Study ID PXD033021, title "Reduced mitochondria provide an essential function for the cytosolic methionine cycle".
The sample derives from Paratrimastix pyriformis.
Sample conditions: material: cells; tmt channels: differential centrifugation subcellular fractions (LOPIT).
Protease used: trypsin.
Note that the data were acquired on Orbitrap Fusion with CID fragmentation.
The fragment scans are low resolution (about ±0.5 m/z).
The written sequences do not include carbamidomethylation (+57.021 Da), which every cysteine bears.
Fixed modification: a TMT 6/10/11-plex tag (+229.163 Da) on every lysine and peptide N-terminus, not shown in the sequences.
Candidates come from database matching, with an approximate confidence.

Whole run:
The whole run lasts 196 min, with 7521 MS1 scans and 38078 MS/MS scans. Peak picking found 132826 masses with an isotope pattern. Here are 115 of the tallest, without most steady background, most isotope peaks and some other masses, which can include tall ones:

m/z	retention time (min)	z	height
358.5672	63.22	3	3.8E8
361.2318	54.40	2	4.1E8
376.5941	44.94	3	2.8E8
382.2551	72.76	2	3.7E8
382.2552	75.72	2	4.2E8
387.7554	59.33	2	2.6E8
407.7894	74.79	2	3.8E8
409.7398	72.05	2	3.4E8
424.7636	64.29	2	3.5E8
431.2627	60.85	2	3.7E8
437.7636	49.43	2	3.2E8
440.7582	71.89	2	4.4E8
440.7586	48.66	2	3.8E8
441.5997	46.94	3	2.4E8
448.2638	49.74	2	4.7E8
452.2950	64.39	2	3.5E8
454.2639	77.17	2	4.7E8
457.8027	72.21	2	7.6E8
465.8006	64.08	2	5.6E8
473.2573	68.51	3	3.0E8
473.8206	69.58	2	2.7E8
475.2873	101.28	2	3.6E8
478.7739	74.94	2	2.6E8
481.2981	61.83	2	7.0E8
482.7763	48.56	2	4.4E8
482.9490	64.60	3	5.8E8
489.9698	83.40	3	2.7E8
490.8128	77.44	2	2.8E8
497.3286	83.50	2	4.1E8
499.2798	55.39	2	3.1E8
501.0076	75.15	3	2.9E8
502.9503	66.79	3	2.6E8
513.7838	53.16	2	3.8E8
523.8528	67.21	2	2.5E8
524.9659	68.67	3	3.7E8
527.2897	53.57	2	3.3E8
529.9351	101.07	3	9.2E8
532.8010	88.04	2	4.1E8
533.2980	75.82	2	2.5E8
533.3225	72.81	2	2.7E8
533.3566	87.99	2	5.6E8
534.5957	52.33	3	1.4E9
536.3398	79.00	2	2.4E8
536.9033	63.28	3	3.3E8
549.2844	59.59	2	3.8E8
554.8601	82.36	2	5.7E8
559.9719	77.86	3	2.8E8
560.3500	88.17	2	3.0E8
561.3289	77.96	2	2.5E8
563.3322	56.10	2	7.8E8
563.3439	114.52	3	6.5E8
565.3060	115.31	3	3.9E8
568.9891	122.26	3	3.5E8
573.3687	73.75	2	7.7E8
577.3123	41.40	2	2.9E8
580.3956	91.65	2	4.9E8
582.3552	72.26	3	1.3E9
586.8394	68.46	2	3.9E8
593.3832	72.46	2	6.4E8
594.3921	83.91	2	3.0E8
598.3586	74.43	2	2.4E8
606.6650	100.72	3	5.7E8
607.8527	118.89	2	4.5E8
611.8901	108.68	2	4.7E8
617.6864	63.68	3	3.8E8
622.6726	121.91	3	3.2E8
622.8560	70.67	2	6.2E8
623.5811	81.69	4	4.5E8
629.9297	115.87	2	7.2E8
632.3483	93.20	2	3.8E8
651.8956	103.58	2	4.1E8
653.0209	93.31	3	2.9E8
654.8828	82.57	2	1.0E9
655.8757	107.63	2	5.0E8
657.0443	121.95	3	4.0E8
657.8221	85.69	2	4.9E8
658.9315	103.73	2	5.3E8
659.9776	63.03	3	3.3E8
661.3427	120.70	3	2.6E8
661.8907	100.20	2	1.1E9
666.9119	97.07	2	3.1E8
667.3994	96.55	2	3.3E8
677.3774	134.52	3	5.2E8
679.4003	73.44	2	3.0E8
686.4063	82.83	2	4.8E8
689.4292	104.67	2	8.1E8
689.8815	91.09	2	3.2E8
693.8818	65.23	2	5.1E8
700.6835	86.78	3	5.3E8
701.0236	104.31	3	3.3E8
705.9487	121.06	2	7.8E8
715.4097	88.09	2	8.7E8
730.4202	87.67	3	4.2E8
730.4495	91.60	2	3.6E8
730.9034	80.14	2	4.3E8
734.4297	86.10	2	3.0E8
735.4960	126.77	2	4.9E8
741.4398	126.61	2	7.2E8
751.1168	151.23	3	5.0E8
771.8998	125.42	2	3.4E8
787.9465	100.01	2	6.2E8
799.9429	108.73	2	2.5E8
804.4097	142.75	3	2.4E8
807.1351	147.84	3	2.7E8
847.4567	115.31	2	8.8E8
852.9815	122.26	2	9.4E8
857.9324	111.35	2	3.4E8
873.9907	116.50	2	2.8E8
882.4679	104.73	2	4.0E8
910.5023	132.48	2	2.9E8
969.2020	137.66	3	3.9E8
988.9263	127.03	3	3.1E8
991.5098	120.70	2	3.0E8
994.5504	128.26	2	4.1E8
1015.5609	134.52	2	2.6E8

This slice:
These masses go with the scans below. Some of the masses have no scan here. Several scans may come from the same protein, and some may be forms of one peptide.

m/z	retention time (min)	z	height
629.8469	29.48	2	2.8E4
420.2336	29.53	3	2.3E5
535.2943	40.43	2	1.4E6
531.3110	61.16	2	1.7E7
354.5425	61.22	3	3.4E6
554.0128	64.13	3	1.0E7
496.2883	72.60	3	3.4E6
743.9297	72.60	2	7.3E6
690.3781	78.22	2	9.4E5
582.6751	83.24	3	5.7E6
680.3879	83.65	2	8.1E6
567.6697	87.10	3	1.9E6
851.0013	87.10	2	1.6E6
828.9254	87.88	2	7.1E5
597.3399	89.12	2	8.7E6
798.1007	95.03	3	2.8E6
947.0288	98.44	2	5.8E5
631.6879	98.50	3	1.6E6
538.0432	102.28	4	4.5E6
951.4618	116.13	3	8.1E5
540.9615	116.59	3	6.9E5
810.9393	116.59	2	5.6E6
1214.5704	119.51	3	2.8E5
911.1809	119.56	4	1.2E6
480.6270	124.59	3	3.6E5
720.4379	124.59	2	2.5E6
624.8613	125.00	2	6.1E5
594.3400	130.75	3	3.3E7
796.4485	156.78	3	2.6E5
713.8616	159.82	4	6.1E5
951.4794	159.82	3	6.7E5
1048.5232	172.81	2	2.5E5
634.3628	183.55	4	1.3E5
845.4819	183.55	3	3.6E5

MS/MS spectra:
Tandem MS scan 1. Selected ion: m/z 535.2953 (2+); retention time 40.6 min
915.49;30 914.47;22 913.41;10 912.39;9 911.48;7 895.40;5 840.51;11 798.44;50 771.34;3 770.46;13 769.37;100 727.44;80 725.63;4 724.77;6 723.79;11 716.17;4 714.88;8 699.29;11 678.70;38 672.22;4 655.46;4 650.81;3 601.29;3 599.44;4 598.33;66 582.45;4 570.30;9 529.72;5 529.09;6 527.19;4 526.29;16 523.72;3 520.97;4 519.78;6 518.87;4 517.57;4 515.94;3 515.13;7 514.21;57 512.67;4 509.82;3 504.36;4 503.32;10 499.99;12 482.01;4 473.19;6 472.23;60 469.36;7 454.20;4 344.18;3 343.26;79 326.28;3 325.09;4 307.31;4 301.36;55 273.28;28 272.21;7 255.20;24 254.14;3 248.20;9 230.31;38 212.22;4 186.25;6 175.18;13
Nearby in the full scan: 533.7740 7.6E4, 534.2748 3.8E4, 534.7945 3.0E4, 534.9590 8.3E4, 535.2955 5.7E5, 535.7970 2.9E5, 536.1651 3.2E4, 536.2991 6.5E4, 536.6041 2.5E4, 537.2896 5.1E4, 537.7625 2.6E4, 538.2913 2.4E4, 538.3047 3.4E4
Match: APAEEAPR
Confidence: 99%
Fragment ions:
mz,ion
175.18,y1
254.14,y2-H2O
255.20,y2-NH3
272.21,y2
273.28,a1
301.36,y5²⁺ or b1
343.26,y3
454.20,y4-H2O
469.36,b3
472.23,y4
473.19,y4 M+1
526.29,precursor-H2O²⁺
598.33,b4
599.44,b4 M+1
601.29,y5
727.44,b5
769.37,y7
770.46,y7 M+1
798.44,b6

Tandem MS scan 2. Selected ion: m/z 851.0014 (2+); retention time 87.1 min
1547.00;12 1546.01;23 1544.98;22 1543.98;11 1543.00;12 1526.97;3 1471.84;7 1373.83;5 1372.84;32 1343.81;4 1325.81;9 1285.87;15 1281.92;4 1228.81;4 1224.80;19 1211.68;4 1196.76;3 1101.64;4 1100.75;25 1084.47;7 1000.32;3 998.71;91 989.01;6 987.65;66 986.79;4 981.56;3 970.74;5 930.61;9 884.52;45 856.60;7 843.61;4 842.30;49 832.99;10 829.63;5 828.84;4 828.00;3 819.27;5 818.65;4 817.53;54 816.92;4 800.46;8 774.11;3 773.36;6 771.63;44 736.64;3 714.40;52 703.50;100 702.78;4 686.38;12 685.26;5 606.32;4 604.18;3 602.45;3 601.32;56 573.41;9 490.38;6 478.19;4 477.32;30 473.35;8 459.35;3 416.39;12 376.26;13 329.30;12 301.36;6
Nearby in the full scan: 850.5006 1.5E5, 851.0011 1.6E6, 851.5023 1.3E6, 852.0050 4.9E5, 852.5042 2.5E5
Match: VSGQIGINPETK
Confidence: 99%
Fragment ions:
mz,ion
301.36,a1
329.30,b1
376.26,y1
416.39,b2
459.35,y2-H2O
473.35,b3
477.32,y2
478.19,y2 M+1
573.41,a4
601.32,b4
602.45,b4 M+1
686.38,y4-NH3 or a5
703.50,y4
714.40,b5
771.63,b6
800.46,y5-NH3
817.53,y5
818.65,y5 M+1
842.30,precursor-H2O²⁺
856.60,a7
884.52,b7
930.61,y6
981.56,b8-NH3
987.65,y7
998.71,b8
1100.75,y8
1101.64,y8 M+1
1196.76,a10
1211.68,y9-NH3
1224.80,b10
1228.81,y9
1285.87,y10
1325.81,b11
1372.84,y11
1373.83,y11 M+1

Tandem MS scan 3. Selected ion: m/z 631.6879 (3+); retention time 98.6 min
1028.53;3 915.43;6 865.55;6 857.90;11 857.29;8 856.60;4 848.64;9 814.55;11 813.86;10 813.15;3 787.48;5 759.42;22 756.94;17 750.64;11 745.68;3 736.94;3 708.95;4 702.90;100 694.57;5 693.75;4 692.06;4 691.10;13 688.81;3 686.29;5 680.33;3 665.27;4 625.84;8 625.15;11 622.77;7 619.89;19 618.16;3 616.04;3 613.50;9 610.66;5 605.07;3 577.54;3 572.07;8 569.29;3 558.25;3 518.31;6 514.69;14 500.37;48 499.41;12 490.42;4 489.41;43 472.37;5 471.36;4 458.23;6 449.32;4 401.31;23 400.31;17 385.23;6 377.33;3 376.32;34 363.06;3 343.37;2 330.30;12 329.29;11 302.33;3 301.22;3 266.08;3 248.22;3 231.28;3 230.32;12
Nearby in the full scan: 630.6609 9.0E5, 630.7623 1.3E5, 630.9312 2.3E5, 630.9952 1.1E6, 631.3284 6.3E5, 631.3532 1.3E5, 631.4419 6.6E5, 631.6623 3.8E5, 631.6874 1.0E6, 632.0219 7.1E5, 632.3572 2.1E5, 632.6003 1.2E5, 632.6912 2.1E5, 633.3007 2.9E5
Match: EAQQTQIDNFIK
Confidence: 99%
Fragment ions:
mz,ion
376.32,y1
377.33,y1 M+1
471.36,y2-H2O
472.37,y2-NH3
489.41,y2
490.42,y2 M+1
514.69,b7²⁺
558.25,b3
625.84,precursor-H2O³⁺
686.29,b4
702.90,b10²⁺
750.64,y4 or b11-H2O²⁺
787.48,b5
848.64,y5-NH3
865.55,y5
915.43,b6
1028.53,b7

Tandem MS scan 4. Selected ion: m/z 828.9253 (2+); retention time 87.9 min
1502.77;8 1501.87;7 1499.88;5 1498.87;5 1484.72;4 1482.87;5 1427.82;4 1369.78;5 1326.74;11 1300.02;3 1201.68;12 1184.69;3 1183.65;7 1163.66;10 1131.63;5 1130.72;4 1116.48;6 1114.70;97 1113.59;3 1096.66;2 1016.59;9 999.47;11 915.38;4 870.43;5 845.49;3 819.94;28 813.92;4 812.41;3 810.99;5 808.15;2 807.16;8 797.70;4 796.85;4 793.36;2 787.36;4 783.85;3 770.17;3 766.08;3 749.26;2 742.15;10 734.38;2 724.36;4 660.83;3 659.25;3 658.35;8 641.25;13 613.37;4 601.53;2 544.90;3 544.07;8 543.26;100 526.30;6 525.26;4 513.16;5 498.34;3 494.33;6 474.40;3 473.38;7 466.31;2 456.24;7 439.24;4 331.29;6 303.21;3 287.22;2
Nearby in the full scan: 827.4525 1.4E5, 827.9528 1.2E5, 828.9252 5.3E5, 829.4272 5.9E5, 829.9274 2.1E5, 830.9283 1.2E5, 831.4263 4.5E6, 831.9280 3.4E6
Match: TYFTQEDSPALR
Confidence: 99%
Fragment ions:
mz,ion
303.21,a1
331.29,b1
439.24,y4-NH3
456.24,y4
466.31,a2
494.33,b2
525.26,y5-H2O
526.30,y5-NH3
543.26,y5
544.07,y5 M+1
613.37,a3
641.25,b3
658.35,y6
659.25,y6 M+1
724.36,b4-H2O
742.15,b4
787.36,y7
819.94,precursor-H2O²⁺
870.43,b5
915.38,y8
999.47,b6
1016.59,y9
1096.66,b7-H2O
1114.70,b7
1163.66,y10
1183.65,b8-H2O
1201.68,b8
1326.74,y11
1369.78,b10
1482.87,b11

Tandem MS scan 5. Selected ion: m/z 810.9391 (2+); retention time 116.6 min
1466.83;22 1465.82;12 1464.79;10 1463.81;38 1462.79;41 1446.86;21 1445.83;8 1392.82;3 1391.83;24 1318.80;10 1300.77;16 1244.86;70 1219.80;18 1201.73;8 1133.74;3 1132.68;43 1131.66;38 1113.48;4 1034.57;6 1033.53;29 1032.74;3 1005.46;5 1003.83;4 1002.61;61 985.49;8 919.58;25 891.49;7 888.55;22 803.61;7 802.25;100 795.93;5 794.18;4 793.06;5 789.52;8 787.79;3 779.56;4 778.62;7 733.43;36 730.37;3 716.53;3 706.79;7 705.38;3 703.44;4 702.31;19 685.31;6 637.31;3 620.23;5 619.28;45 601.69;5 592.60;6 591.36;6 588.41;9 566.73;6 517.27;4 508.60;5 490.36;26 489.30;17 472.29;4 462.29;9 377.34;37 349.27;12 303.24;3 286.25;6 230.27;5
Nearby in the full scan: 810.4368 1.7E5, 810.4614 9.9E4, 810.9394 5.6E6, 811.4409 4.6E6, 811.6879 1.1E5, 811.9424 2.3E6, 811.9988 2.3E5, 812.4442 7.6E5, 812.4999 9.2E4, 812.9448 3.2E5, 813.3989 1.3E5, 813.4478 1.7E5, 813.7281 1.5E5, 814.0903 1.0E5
Match: FLENWNVSVQR
Confidence: 99%
Fragment ions:
mz,ion
286.25,y2-NH3
303.24,y2
349.27,a1
377.34,b1
462.29,a2
489.30,y4
490.36,b2
588.41,y5
591.36,a3
619.28,b3
620.23,b3 M+1
702.31,y6
703.44,y6 M+1
716.53,b4-NH3
733.43,b4
802.25,precursor-H2O²⁺
888.55,y7
891.49,a5
919.58,b5
985.49,y8-NH3
1002.61,y8
1033.53,b6
1034.57,b6 M+1
1131.66,y9
1132.68,b7
1133.74,b7 M+1
1201.73,b8-H2O
1219.80,b8
1244.86,y10
1300.77,b9-H2O
1318.80,b9
1446.86,b10

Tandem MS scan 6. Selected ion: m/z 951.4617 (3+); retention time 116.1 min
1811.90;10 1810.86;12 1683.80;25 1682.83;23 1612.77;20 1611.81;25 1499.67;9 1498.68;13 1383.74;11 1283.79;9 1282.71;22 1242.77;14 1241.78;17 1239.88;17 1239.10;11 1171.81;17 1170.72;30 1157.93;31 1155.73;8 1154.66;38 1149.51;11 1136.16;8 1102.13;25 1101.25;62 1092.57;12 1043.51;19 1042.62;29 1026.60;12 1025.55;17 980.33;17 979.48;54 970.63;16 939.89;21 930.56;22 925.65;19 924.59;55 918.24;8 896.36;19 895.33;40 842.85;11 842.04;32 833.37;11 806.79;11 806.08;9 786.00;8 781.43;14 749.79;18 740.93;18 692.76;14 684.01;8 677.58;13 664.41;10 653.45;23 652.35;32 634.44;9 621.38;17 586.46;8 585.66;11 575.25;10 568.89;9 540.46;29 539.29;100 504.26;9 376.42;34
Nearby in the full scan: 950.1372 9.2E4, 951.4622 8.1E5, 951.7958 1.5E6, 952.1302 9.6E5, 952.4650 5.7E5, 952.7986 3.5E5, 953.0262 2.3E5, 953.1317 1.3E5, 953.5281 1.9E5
Match: CNCFLTEQTDLAQM[Oxidation]NEIYK
Confidence: 99%
Fragment ions:
mz,ion
376.42,y1
504.26,b2
539.29,y2
540.46,y2 M+1
621.38,y8²⁺
634.44,y3-H2O
652.35,y3
664.41,b3
692.76,b9²⁺
740.93,b10-H2O²⁺
749.79,b10²⁺
781.43,y4
786.00,y11²⁺
806.79,b11²⁺
842.04,b12²⁺
895.33,y5
896.36,y5 M+1
924.59,b5
925.65,b5 M+1
970.63,b14-H2O²⁺
979.48,b14²⁺
1025.55,b6
1026.60,b6 M+1
1042.62,y6
1043.51,y6 M+1
1101.25,b16²⁺
1154.66,b7
1155.73,b7 M+1
1157.93,b17²⁺
1170.72,y7
1171.81,y7 M+1
1239.10,b18²⁺
1241.78,y8
1242.77,y8 M+1
1282.71,b8
1283.79,b8 M+1
1383.74,b9
1498.68,b10
1499.67,b10 M+1
1611.81,b11
1612.77,b11 M+1
1682.83,b12
1683.80,b12 M+1
1810.86,b13
1811.90,b13 M+1

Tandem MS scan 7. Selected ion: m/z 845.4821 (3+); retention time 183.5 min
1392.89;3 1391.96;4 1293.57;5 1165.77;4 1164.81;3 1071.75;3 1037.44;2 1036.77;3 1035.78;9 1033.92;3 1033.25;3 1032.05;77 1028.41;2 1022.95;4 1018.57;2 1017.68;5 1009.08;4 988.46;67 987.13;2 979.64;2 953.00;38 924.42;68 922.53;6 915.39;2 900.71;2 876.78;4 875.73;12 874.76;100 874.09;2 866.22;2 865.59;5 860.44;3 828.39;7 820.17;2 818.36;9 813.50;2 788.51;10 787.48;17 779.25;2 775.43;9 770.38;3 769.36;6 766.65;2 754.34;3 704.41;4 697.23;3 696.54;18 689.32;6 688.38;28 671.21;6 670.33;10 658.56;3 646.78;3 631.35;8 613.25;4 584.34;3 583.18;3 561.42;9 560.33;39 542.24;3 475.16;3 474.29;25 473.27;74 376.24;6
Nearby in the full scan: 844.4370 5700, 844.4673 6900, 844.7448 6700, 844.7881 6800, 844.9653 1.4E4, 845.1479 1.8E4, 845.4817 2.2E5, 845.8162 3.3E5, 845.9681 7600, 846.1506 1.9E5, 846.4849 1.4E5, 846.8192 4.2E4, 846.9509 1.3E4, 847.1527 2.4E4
Match: LFDVAFIEQVDQIVGASPK
Confidence: 99%
Fragment ions:
mz,ion
376.24,y1
473.27,y2
474.29,y2 M+1
542.24,y3-H2O
560.33,y3
561.42,y3 M+1
631.35,y4
646.78,b9²⁺
670.33,y5-H2O
688.38,y5
689.32,y5 M+1
696.54,b10²⁺
704.41,b4
769.36,y6-H2O
770.38,y6-H2O M+1
775.43,b5
787.48,y6
788.51,y6 M+1
818.36,b12²⁺
865.59,b13-H2O²⁺
874.76,b13²⁺
922.53,b6
924.42,b14²⁺
953.00,b15²⁺
988.46,b16²⁺
1032.05,b17²⁺
1035.78,b7
1036.77,b7 M+1

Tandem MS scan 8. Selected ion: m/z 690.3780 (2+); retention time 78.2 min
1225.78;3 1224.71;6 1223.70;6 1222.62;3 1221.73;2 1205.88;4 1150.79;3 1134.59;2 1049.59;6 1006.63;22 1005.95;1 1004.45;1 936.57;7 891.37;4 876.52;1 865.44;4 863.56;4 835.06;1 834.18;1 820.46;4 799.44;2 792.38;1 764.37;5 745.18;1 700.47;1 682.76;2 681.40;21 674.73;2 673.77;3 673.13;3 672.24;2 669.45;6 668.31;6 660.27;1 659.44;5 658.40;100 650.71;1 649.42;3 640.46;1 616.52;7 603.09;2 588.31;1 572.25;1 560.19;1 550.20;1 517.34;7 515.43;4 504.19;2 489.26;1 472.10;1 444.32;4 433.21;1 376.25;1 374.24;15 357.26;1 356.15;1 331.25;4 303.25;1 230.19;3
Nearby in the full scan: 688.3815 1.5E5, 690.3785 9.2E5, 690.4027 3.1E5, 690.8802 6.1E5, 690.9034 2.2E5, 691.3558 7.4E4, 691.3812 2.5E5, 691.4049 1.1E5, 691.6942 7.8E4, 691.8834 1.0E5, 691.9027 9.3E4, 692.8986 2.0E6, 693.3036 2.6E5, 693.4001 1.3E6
Match: TLATGFADQAR
Confidence: 99%
Fragment ions:
mz,ion
331.25,b1
374.24,y3
444.32,b2
515.43,b3
616.52,b4
681.40,precursor-H2O²⁺
764.37,y7
820.46,b6
863.56,a7
865.44,y8
891.37,b7
936.57,y9
1006.63,b8
1049.59,y10
1134.59,b9
1205.88,b10

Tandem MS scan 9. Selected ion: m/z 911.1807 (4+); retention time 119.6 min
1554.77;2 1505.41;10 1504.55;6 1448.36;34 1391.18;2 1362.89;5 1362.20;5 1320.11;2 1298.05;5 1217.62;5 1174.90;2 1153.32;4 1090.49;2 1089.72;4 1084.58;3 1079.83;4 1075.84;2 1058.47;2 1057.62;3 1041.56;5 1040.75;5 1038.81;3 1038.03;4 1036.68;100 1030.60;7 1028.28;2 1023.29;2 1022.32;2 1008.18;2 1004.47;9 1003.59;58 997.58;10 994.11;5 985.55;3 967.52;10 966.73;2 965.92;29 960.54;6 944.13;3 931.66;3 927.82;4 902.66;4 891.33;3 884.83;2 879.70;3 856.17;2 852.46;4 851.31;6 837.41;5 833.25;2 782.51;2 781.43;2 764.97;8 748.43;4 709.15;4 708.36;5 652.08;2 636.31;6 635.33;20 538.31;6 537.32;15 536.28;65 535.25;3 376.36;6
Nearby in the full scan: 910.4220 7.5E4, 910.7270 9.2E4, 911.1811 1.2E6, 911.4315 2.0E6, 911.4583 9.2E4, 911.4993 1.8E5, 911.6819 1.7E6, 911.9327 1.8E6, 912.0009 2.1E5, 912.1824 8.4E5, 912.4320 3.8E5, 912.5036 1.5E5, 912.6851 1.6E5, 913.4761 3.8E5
Match: DQQSYGPPAEIIEM[Oxidation]GAFSHECEGDLVCK
Confidence: 90%
Fragment ions:
mz,ion
376.36,y1
536.28,y2
537.32,y2 M+1
635.33,y3
636.31,y3 M+1
748.43,y4
851.31,b5
852.46,b5 M+1
1057.62,y16²⁺

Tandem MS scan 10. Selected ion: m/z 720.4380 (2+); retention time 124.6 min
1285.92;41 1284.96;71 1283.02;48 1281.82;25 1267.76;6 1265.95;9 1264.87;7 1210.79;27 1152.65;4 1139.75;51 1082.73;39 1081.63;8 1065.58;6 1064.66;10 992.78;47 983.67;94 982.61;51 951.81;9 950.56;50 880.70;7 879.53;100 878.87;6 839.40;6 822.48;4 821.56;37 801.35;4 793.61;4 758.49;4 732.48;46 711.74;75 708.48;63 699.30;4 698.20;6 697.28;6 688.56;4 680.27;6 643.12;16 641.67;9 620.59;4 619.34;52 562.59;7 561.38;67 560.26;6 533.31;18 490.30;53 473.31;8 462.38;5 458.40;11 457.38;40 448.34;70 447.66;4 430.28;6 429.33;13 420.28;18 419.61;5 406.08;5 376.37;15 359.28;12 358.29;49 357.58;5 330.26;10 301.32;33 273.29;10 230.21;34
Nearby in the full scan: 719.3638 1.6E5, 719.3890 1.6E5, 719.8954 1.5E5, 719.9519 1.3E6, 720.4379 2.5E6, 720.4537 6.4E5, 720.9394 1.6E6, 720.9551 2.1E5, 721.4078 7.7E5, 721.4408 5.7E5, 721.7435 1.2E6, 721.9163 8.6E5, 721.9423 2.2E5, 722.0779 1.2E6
Match: AFIFLENK
Confidence: 99%
Fragment ions:
mz,ion
273.29,a1
301.32,b1
358.29,y1-H2O
376.37,y1
420.28,a2
448.34,b2
473.31,y2-NH3
490.30,y2
533.31,a3
561.38,b3
619.34,y3
708.48,b4
711.74,precursor-H2O²⁺
732.48,y4
793.61,a5
821.56,b5
822.48,b5 M+1
879.53,y5
880.70,y5 M+1
950.56,b6
992.78,y6
1064.66,b7
1065.58,b7 M+1
1139.75,y7

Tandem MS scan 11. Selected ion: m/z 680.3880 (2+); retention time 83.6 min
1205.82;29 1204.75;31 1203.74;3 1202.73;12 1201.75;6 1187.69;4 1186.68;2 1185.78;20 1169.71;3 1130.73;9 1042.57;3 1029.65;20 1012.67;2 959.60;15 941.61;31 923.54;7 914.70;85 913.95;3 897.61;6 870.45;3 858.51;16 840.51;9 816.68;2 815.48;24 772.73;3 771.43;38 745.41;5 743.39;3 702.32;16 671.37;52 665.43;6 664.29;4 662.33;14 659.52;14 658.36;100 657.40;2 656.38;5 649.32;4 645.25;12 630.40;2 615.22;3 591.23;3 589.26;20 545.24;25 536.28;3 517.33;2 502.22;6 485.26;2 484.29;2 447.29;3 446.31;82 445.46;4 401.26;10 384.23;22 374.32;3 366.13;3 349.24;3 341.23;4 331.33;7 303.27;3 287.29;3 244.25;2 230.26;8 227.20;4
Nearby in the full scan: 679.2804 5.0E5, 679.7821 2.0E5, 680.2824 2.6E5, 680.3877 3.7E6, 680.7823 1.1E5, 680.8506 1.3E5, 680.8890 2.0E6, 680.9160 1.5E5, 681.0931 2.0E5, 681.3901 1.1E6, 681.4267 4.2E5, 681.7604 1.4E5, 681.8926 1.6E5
Match: TDVLISTPER
Confidence: 99%
Fragment ions:
mz,ion
303.27,a1
331.33,b1
384.23,y3-NH3
401.26,y3
446.31,b2
447.29,b2 M+1
484.29,y4-H2O
502.22,y4
517.33,a3
545.24,b3
589.26,y5
630.40,a4
658.36,b4
659.52,b4 M+1
671.37,precursor-H2O²⁺
702.32,y6
771.43,b5
815.48,y7
816.68,y7 M+1
840.51,b6-H2O
858.51,b6
897.61,y8-NH3
914.70,y8
941.61,b7-H2O
959.60,b7
1012.67,y9-NH3
1029.65,y9
1185.78,b9
1186.68,b9 M+1

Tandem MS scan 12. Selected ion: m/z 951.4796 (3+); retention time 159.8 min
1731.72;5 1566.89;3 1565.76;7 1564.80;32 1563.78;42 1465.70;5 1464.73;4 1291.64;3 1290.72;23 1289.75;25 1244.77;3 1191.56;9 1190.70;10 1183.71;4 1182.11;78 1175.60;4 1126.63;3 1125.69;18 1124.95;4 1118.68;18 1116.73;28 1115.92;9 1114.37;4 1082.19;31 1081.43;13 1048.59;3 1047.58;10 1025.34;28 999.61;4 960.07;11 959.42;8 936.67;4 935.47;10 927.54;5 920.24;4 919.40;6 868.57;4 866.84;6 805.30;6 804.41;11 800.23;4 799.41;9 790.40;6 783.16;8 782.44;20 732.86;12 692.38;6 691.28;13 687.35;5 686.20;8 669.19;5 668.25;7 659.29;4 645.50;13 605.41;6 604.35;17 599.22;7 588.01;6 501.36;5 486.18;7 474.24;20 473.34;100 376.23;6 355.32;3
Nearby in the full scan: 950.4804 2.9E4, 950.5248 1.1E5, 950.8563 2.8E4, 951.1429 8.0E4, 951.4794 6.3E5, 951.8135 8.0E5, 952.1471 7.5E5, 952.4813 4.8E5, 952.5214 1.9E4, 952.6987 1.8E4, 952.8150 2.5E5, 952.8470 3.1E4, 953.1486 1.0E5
Match: SIASAMEQAGCEVPAWMLSMPK
Confidence: 99%
Fragment ions:
mz,ion
376.23,y1
473.34,y2
474.24,y2 M+1
501.36,b3
604.35,y3
605.41,y3 M+1
645.50,y9²⁺
668.25,b11²⁺
691.28,y4
692.38,y4 M+1
732.86,b12²⁺
782.44,b13²⁺
790.40,b6
804.41,y5
805.30,y5 M+1
919.40,b7
920.24,b7 M+1
935.47,y6
959.42,b16²⁺
1025.34,b17²⁺
1047.58,b8
1048.59,b8 M+1
1081.43,b18²⁺
1115.92,b19-H2O²⁺
1118.68,b9
1190.70,b20²⁺
1289.75,y9
1290.72,y9 M+1
1464.73,b12
1465.70,b12 M+1
1563.78,b13
1564.80,b13 M+1
1731.72,b15

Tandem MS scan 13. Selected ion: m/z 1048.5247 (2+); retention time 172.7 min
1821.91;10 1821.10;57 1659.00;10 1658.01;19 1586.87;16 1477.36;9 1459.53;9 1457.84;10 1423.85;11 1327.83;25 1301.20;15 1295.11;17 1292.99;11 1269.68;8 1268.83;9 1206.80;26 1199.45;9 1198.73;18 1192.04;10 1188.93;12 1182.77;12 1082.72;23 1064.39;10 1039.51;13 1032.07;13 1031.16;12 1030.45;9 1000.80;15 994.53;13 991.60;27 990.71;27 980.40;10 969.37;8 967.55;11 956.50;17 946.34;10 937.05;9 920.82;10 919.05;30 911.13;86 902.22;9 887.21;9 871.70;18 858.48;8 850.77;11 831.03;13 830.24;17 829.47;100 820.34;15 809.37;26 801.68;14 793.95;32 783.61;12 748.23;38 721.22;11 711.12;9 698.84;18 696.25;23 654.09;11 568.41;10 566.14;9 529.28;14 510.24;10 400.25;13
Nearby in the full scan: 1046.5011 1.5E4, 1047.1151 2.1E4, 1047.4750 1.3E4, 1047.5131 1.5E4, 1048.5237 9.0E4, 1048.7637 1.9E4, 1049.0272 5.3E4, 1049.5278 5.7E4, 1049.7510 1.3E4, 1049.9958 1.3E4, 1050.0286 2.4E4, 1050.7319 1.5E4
Match: GLPAGAIFEIECVAYCP
Confidence: 99%
Fragment ions:
mz,ion
400.25,b2
510.24,y4
568.41,b4
696.25,b6
809.37,b7
956.50,b8
1039.51,precursor-H2O²⁺
1198.73,b10
1327.83,b11
1586.87,b13
1658.01,b14
1659.00,b14 M+1
1821.10,b15
1821.91,b15 M+1

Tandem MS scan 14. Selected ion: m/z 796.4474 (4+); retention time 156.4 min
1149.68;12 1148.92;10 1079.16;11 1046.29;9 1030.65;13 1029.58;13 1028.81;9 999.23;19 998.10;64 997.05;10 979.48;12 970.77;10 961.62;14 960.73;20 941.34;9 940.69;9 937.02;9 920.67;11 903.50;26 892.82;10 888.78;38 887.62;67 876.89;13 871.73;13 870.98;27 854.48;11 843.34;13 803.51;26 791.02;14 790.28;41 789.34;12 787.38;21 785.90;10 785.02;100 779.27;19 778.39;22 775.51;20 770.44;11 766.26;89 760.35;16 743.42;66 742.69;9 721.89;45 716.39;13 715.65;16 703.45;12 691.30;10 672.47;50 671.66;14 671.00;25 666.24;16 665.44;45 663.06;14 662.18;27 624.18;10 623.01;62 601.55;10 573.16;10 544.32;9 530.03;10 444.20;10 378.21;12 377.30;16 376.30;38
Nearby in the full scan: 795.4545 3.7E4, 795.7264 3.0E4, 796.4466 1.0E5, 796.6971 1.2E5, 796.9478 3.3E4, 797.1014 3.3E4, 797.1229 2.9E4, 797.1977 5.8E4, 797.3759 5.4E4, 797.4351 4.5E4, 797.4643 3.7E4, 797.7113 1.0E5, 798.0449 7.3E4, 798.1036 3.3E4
Match: VDEVLGPFNELYFSVKPDEGIK
Confidence: 99%
Fragment ions:
mz,ion
376.30,y1
444.20,b2
623.01,y7²⁺
672.47,b4
721.89,b11²⁺
790.28,y5
803.51,b12²⁺
870.98,y11²⁺ or y19³⁺
876.89,b13²⁺
887.62,y6
888.78,y6 M+1
920.67,b14²⁺
1148.92,b16²⁺

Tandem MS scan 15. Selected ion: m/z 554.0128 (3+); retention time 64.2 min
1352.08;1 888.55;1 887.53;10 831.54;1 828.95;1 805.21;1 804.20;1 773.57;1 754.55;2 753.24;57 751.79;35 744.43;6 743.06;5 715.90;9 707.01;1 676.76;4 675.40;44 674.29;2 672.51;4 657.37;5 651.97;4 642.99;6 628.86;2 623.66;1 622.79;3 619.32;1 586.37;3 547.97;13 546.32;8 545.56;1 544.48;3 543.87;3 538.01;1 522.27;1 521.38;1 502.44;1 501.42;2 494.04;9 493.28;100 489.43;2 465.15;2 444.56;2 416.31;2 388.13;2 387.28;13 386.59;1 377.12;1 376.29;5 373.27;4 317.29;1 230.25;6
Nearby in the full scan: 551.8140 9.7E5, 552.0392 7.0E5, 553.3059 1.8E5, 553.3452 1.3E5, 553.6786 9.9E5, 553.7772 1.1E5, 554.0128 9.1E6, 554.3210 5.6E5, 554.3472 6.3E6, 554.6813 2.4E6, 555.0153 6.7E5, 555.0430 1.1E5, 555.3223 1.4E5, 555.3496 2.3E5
Compared with scan 14, this peptide measures about 1522.74 Da lighter. Shared peaks include scan 14's y1, y6 and y7²⁺.
Match: SVKPDEGIK
Confidence: 99%
Fragment ions:
mz,ion
376.29,y1
377.12,y1 M+1
387.28,b3²⁺ or y5-NH3²⁺
416.31,b2
493.28,b5²⁺
546.32,y3
547.97,precursor-H2O³⁺
586.37,b7²⁺
622.79,y7²⁺
642.99,b8²⁺
657.37,y4-H2O
672.51,y8²⁺
675.40,y4
773.57,b3
887.53,y6
888.55,y6 M+1

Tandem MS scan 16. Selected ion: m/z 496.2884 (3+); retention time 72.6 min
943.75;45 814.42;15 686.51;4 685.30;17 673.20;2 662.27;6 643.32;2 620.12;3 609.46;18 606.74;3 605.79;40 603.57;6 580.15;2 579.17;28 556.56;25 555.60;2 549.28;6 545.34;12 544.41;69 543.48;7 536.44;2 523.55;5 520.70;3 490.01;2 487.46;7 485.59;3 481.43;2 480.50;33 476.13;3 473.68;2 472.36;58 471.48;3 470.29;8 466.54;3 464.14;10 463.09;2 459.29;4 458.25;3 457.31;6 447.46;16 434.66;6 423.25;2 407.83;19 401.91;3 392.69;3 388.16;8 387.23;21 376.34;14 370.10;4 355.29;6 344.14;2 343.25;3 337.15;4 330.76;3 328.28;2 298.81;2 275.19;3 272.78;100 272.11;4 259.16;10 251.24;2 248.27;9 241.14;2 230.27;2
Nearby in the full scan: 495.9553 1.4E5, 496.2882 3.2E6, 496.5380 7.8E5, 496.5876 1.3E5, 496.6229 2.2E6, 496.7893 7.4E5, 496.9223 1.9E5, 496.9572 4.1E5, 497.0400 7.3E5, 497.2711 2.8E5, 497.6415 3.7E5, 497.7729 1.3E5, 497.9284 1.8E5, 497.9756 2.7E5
Match: NIVEEEPAK
Confidence: 99%
Fragment ions:
mz,ion
272.78,y3²⁺
376.34,y1
401.91,y5²⁺
407.83,b5²⁺
447.46,y2
457.31,b2
466.54,y6²⁺
472.36,b6²⁺
544.41,y3
545.34,y3 M+1
556.56,b8²⁺ or b3
685.30,b4
814.42,b5
943.75,b6

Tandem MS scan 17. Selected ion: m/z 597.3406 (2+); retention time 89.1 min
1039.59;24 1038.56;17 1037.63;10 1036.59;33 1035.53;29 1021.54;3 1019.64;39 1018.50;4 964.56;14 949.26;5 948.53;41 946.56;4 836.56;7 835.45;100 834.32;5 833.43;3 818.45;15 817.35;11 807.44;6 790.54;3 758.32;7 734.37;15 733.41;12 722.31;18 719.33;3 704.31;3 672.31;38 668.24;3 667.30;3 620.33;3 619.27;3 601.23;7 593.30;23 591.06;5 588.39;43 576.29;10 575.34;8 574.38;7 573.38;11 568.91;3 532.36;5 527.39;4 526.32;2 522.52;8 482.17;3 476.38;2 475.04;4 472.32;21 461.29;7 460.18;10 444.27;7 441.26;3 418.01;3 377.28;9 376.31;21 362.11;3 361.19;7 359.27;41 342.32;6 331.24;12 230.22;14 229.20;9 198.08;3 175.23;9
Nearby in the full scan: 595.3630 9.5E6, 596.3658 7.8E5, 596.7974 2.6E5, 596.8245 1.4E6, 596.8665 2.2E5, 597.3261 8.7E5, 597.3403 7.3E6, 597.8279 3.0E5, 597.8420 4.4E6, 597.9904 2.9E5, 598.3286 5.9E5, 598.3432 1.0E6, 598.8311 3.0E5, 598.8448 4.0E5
Match: EIEAYLAR
Confidence: 99%
Fragment ions:
mz,ion
175.23,y1
229.20,y2-NH3
331.24,a1
359.27,y3
444.27,a2
472.32,b2
573.38,a3
575.34,y5-H2O
576.29,y5-NH3
588.39,precursor-H2O²⁺
593.30,y5
601.23,b3
672.31,b4
704.31,y6-H2O
722.31,y6
807.44,a5
817.35,b5-H2O
818.45,y7-NH3
835.45,y7
836.56,y7 M+1
948.53,b6
1019.64,b7

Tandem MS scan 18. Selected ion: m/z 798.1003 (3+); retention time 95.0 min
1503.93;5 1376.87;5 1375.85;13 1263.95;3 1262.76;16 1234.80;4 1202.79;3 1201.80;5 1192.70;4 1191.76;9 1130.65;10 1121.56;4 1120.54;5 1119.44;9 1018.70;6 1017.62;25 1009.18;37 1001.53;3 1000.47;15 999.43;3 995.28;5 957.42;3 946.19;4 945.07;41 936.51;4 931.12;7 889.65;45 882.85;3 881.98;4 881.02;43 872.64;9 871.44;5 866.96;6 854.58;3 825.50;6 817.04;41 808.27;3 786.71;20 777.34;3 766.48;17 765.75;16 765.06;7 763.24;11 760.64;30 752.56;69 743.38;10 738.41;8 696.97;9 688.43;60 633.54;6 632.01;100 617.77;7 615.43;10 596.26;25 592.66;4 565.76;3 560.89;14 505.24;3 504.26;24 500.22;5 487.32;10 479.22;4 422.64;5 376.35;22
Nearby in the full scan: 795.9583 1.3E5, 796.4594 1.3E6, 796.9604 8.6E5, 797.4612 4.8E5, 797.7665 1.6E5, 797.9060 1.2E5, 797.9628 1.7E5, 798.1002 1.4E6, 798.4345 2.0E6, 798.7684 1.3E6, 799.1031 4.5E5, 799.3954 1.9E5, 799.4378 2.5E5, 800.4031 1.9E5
Match: ERAEELYAALQEQQQK
Confidence: 99%
Fragment ions:
mz,ion
376.35,y1
487.32,a2 or y2-NH3
504.26,y2
505.24,y2 M+1
560.89,b7²⁺
596.26,b8²⁺
615.43,y3-NH3
632.01,b9²⁺
688.43,b10²⁺
743.38,b11-H2O²⁺ or y4-NH3
752.56,b11²⁺
760.64,y4
817.04,b12²⁺
881.02,b13²⁺
889.65,y5
945.07,b14²⁺
1009.18,b15²⁺
1017.62,y6
1018.70,y6 M+1
1130.65,y7
1191.76,b8
1192.70,b8 M+1
1201.80,y8
1202.79,y8 M+1
1262.76,b9
1263.95,b9 M+1
1375.85,b10
1376.87,b10 M+1
1503.93,b11

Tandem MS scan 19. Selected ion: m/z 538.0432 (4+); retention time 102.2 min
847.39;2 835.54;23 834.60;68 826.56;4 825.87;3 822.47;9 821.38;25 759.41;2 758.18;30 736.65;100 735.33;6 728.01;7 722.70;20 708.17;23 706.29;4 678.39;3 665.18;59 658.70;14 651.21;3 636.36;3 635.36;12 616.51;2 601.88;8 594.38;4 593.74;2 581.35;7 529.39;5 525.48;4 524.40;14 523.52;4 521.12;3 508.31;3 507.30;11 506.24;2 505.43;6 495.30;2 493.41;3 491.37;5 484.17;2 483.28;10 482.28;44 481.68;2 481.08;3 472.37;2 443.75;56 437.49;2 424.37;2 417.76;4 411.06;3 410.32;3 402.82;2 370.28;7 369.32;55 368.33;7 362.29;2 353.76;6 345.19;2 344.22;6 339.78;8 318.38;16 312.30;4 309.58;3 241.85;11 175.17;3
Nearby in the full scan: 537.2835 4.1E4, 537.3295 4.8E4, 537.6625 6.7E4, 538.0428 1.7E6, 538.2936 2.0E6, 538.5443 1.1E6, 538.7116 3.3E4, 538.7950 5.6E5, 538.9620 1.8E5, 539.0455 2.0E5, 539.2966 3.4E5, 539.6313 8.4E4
Match: NYQADPFHIVGPVLGHR
Confidence: 99%
Fragment ions:
mz,ion
175.17,y1
241.85,y4²⁺
312.30,y2
318.38,b3²⁺
344.22,b1
369.32,y3
370.28,y3 M+1
417.76,y8²⁺
443.75,y12³⁺
482.28,y4
483.28,y4 M+1
507.30,b2
508.31,b2 M+1
581.35,y5
601.88,b8²⁺
616.51,y11²⁺
635.36,b3
636.36,b3 M+1
658.70,b9²⁺
665.18,y12²⁺
678.39,y6
706.29,b4
708.17,b10²⁺
722.70,y13²⁺
736.65,b11²⁺
758.18,y14²⁺
821.38,b5
822.47,b5 M+1
834.60,b13²⁺ or y8

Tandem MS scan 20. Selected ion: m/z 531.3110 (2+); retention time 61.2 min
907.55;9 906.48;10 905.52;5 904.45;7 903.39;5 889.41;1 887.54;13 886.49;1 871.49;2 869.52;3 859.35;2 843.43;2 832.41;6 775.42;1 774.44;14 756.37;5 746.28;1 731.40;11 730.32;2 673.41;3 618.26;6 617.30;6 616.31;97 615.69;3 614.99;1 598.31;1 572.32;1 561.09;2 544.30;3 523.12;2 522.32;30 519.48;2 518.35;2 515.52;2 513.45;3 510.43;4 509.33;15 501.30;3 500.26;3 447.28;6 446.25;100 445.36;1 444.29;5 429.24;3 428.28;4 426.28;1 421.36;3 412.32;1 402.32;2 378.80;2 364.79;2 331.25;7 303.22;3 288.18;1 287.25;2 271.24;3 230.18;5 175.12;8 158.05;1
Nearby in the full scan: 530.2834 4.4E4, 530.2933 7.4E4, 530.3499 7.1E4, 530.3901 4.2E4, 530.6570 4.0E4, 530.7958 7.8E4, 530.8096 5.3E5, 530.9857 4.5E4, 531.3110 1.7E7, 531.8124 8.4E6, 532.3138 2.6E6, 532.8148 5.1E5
Match: TIGDGTLR
Confidence: 99%
Fragment ions:
mz,ion
175.12,y1
271.24,y2-NH3
303.22,a1
331.25,b1
428.28,y4-H2O
444.29,b2
445.36,b2 M+1
446.25,y4
447.28,y4 M+1
501.30,b3
522.32,precursor-H2O²⁺
544.30,y5-NH3
616.31,b4
617.30,b4 M+1
618.26,y6
673.41,b5
731.40,y7
756.37,b6-H2O
774.44,b6
775.42,b6 M+1
869.52,b7-H2O
887.54,b7

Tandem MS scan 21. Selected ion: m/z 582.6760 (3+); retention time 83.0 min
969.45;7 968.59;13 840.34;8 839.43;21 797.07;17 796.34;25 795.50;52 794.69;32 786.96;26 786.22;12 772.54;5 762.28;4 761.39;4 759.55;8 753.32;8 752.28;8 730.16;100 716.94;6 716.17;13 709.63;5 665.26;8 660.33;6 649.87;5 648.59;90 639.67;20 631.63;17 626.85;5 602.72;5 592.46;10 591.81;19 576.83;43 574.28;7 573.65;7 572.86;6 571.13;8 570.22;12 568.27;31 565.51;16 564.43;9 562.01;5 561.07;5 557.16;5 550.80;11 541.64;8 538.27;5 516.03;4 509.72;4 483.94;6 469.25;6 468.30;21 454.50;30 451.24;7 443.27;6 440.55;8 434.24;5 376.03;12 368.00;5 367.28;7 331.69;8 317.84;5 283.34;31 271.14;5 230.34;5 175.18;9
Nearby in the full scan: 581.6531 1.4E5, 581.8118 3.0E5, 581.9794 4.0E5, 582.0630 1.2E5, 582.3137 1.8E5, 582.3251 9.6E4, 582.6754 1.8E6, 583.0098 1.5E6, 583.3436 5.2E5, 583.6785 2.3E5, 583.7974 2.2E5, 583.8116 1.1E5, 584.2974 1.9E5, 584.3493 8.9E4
Match: VRPPVESSTLYLR
Confidence: 99%
Fragment ions:
mz,ion
175.18,y1
434.24,y3-NH3
451.24,y3
454.50,b6²⁺
468.30,b2-NH3
469.25,b2-NH3 M+1
541.64,b8²⁺
564.43,y4
565.51,b3-NH3
576.83,precursor-H2O³⁺
591.81,b9²⁺
631.63,y11²⁺
639.67,b10-H2O²⁺
648.59,b10²⁺
665.26,y5
709.63,y12²⁺
730.16,b11²⁺
839.43,y7
840.34,y7 M+1
968.59,y8
969.45,y8 M+1

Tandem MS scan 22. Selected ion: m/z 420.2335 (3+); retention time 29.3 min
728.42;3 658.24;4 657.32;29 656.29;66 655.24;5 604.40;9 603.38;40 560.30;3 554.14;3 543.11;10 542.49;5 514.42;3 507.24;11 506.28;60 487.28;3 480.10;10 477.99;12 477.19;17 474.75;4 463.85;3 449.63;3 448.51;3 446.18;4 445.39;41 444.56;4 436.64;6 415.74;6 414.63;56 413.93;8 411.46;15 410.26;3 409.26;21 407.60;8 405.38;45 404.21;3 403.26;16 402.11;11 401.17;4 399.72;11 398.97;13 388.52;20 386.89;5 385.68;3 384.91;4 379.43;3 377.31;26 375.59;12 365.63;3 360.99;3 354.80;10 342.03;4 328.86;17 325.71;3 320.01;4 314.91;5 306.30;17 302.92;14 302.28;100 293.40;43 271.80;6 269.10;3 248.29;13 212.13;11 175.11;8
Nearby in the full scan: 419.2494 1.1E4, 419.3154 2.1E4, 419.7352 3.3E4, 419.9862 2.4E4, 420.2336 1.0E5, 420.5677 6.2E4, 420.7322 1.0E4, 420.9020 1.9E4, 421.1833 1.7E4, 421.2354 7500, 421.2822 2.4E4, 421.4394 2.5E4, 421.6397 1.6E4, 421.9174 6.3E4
Match: TGGPNPPPHR
Confidence: 99%
Fragment ions:
mz,ion
175.11,y1
302.28,y5²⁺
328.86,b5²⁺
377.31,b6²⁺
409.26,y3
410.26,y3 M+1
414.63,precursor-H2O³⁺
445.39,b3
506.28,y4
507.24,y4 M+1
542.49,b4
543.11,b9²⁺
603.38,y5
604.40,y5 M+1
656.29,b5
657.32,b5 M+1

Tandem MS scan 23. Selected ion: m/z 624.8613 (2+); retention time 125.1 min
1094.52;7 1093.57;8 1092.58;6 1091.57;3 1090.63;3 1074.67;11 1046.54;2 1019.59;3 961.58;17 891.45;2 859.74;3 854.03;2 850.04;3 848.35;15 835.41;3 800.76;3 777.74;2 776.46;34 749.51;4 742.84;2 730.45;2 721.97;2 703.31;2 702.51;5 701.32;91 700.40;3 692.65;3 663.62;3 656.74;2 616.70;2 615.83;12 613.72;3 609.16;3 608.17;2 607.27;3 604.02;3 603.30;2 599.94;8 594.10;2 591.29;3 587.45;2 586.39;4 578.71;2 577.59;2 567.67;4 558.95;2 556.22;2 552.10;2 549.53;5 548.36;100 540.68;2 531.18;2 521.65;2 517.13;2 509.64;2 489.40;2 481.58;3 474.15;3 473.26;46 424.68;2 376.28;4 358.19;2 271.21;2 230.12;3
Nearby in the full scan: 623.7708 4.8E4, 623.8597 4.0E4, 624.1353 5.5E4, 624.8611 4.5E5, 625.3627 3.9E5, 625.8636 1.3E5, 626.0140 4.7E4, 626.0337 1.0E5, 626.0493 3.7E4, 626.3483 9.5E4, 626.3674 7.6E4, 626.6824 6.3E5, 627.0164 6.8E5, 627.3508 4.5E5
Match: GADLDFLLR
Confidence: 99%
Fragment ions:
mz,ion
271.21,y2-NH3
358.19,b2
473.26,b3
474.15,b3 M+1
548.36,y4
549.53,y4 M+1
586.39,b4
587.45,b4 M+1
615.83,precursor-H2O²⁺
701.32,b5
702.51,b5 M+1
776.46,y6
848.35,b6
891.45,y7
961.58,b7
1074.67,b8

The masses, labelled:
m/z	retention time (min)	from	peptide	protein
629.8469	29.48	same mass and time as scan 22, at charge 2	TGGPNPPPHR	C2H2-type zinc finger transcription factor (A0ABQ8US40)
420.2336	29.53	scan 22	TGGPNPPPHR	C2H2-type zinc finger transcription factor (A0ABQ8US40)
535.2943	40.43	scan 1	APAEEAPR	RNA helicase (A0ABQ8U823)
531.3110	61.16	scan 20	TIGDGTLR	PARP-type domain-containing protein (A0ABQ8USX8)
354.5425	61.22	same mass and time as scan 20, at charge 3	TIGDGTLR	PARP-type domain-containing protein (A0ABQ8USX8)
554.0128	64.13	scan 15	SVKPDEGIK	H/ACA ribonucleoprotein complex subunit (A0ABQ8USB6)
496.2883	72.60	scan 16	NIVEEEPAK	C2H2-type zinc finger transcription factor (A0ABQ8US40)
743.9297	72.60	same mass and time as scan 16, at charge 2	NIVEEEPAK	C2H2-type zinc finger transcription factor (A0ABQ8US40)
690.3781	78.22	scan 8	TLATGFADQAR	RidA family protein (A0ABQ8UC34)
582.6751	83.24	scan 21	VRPPVESSTLYLR	C2H2-type zinc finger transcription factor (A0ABQ8US40)
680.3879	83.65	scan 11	TDVLISTPER	RNA helicase (A0ABQ8U823)
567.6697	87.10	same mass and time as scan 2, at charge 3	VSGQIGINPETK	RidA family protein (A0ABQ8UC34)
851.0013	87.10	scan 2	VSGQIGINPETK	RidA family protein (A0ABQ8UC34)
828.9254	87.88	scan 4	TYFTQEDSPALR	RNA helicase (A0ABQ8U823)
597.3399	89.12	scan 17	EIEAYLAR	C2H2-type zinc finger transcription factor (A0ABQ8US40)
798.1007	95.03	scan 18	ERAEELYAALQEQQQK	RNA helicase (A0ABQ8U823)
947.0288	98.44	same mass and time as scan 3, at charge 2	EAQQTQIDNFIK	PARP-type domain-containing protein (A0ABQ8USX8)
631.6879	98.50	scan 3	EAQQTQIDNFIK	PARP-type domain-containing protein (A0ABQ8USX8)
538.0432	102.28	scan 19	NYQADPFHIVGPVLGHR	C2H2-type zinc finger transcription factor (A0ABQ8US40)
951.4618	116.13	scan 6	CNCFLTEQTDLAQM[Oxidation]NEIYK	RidA family protein (A0ABQ8UC34)
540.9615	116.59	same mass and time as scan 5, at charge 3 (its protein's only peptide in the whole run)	FLENWNVSVQR	Membrane bound O-acyl transferase family protein (A0ABQ8UHG5) (rests on one peptide)
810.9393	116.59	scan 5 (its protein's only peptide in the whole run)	FLENWNVSVQR	Membrane bound O-acyl transferase family protein (A0ABQ8UHG5) (rests on one peptide)
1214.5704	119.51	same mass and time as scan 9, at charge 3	DQQSYGPPAEIIEM[Oxidation]GAFSHECEGDLVCK	H/ACA ribonucleoprotein complex subunit (A0ABQ8USB6)
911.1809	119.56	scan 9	DQQSYGPPAEIIEM[Oxidation]GAFSHECEGDLVCK	H/ACA ribonucleoprotein complex subunit (A0ABQ8USB6)
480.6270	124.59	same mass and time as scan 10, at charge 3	AFIFLENK	H/ACA ribonucleoprotein complex subunit (A0ABQ8USB6)
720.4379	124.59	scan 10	AFIFLENK	H/ACA ribonucleoprotein complex subunit (A0ABQ8USB6)
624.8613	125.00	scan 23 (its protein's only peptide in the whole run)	GADLDFLLR	S-adenosyl-L-methionine-dependent methyltransferase (A0ABQ8UH17) (rests on one peptide)
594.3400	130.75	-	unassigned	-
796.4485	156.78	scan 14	VDEVLGPFNELYFSVKPDEGIK	H/ACA ribonucleoprotein complex subunit (A0ABQ8USB6)
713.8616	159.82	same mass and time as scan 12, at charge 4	SIASAMEQAGCEVPAWMLSMPK	RNA helicase (A0ABQ8U823)
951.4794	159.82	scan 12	SIASAMEQAGCEVPAWMLSMPK	RNA helicase (A0ABQ8U823)
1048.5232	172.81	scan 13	GLPAGAIFEIECVAYCP	RidA family protein (A0ABQ8UC34)
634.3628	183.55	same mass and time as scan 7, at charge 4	LFDVAFIEQVDQIVGASPK	RNA helicase (A0ABQ8U823)
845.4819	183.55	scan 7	LFDVAFIEQVDQIVGASPK	RNA helicase (A0ABQ8U823)

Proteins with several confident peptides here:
- Scans 1, 4, 7, 11, 12 and 18: 6 peptides of RNA helicase (PAPYR_12712, A0ABQ8U823). These scans cover residues 225-234, 260-278, 360-375, 495-528 and 656-663 of its 730 residues.
- Scans 2, 6, 8 and 13: 4 peptides of RidA family protein (PAPYR_7862, A0ABQ8UC34). These scans cover residues 25-47, 70-88 and 105-121 of its 121 residues.
- Scans 3 and 20: 2 peptides of PARP-type domain-containing protein (PAPYR_1744, A0ABQ8USX8). These scans cover residues 26-33 and 72-83 of its 196 residues.
- Scans 9, 10, 14 and 15: 4 peptides of H/ACA ribonucleoprotein complex subunit (PAPYR_1175, A0ABQ8USB6). These scans cover residues 33-60, 71-78 and 84-105 of its 199 residues.
- Scans 16, 17, 19, 21 and 22: 5 peptides of C2H2-type zinc finger transcription factor (PAPYR_2400, A0ABQ8US40). These scans cover residues 163-175, 433-449, 493-509 and 533-542 of its 653 residues.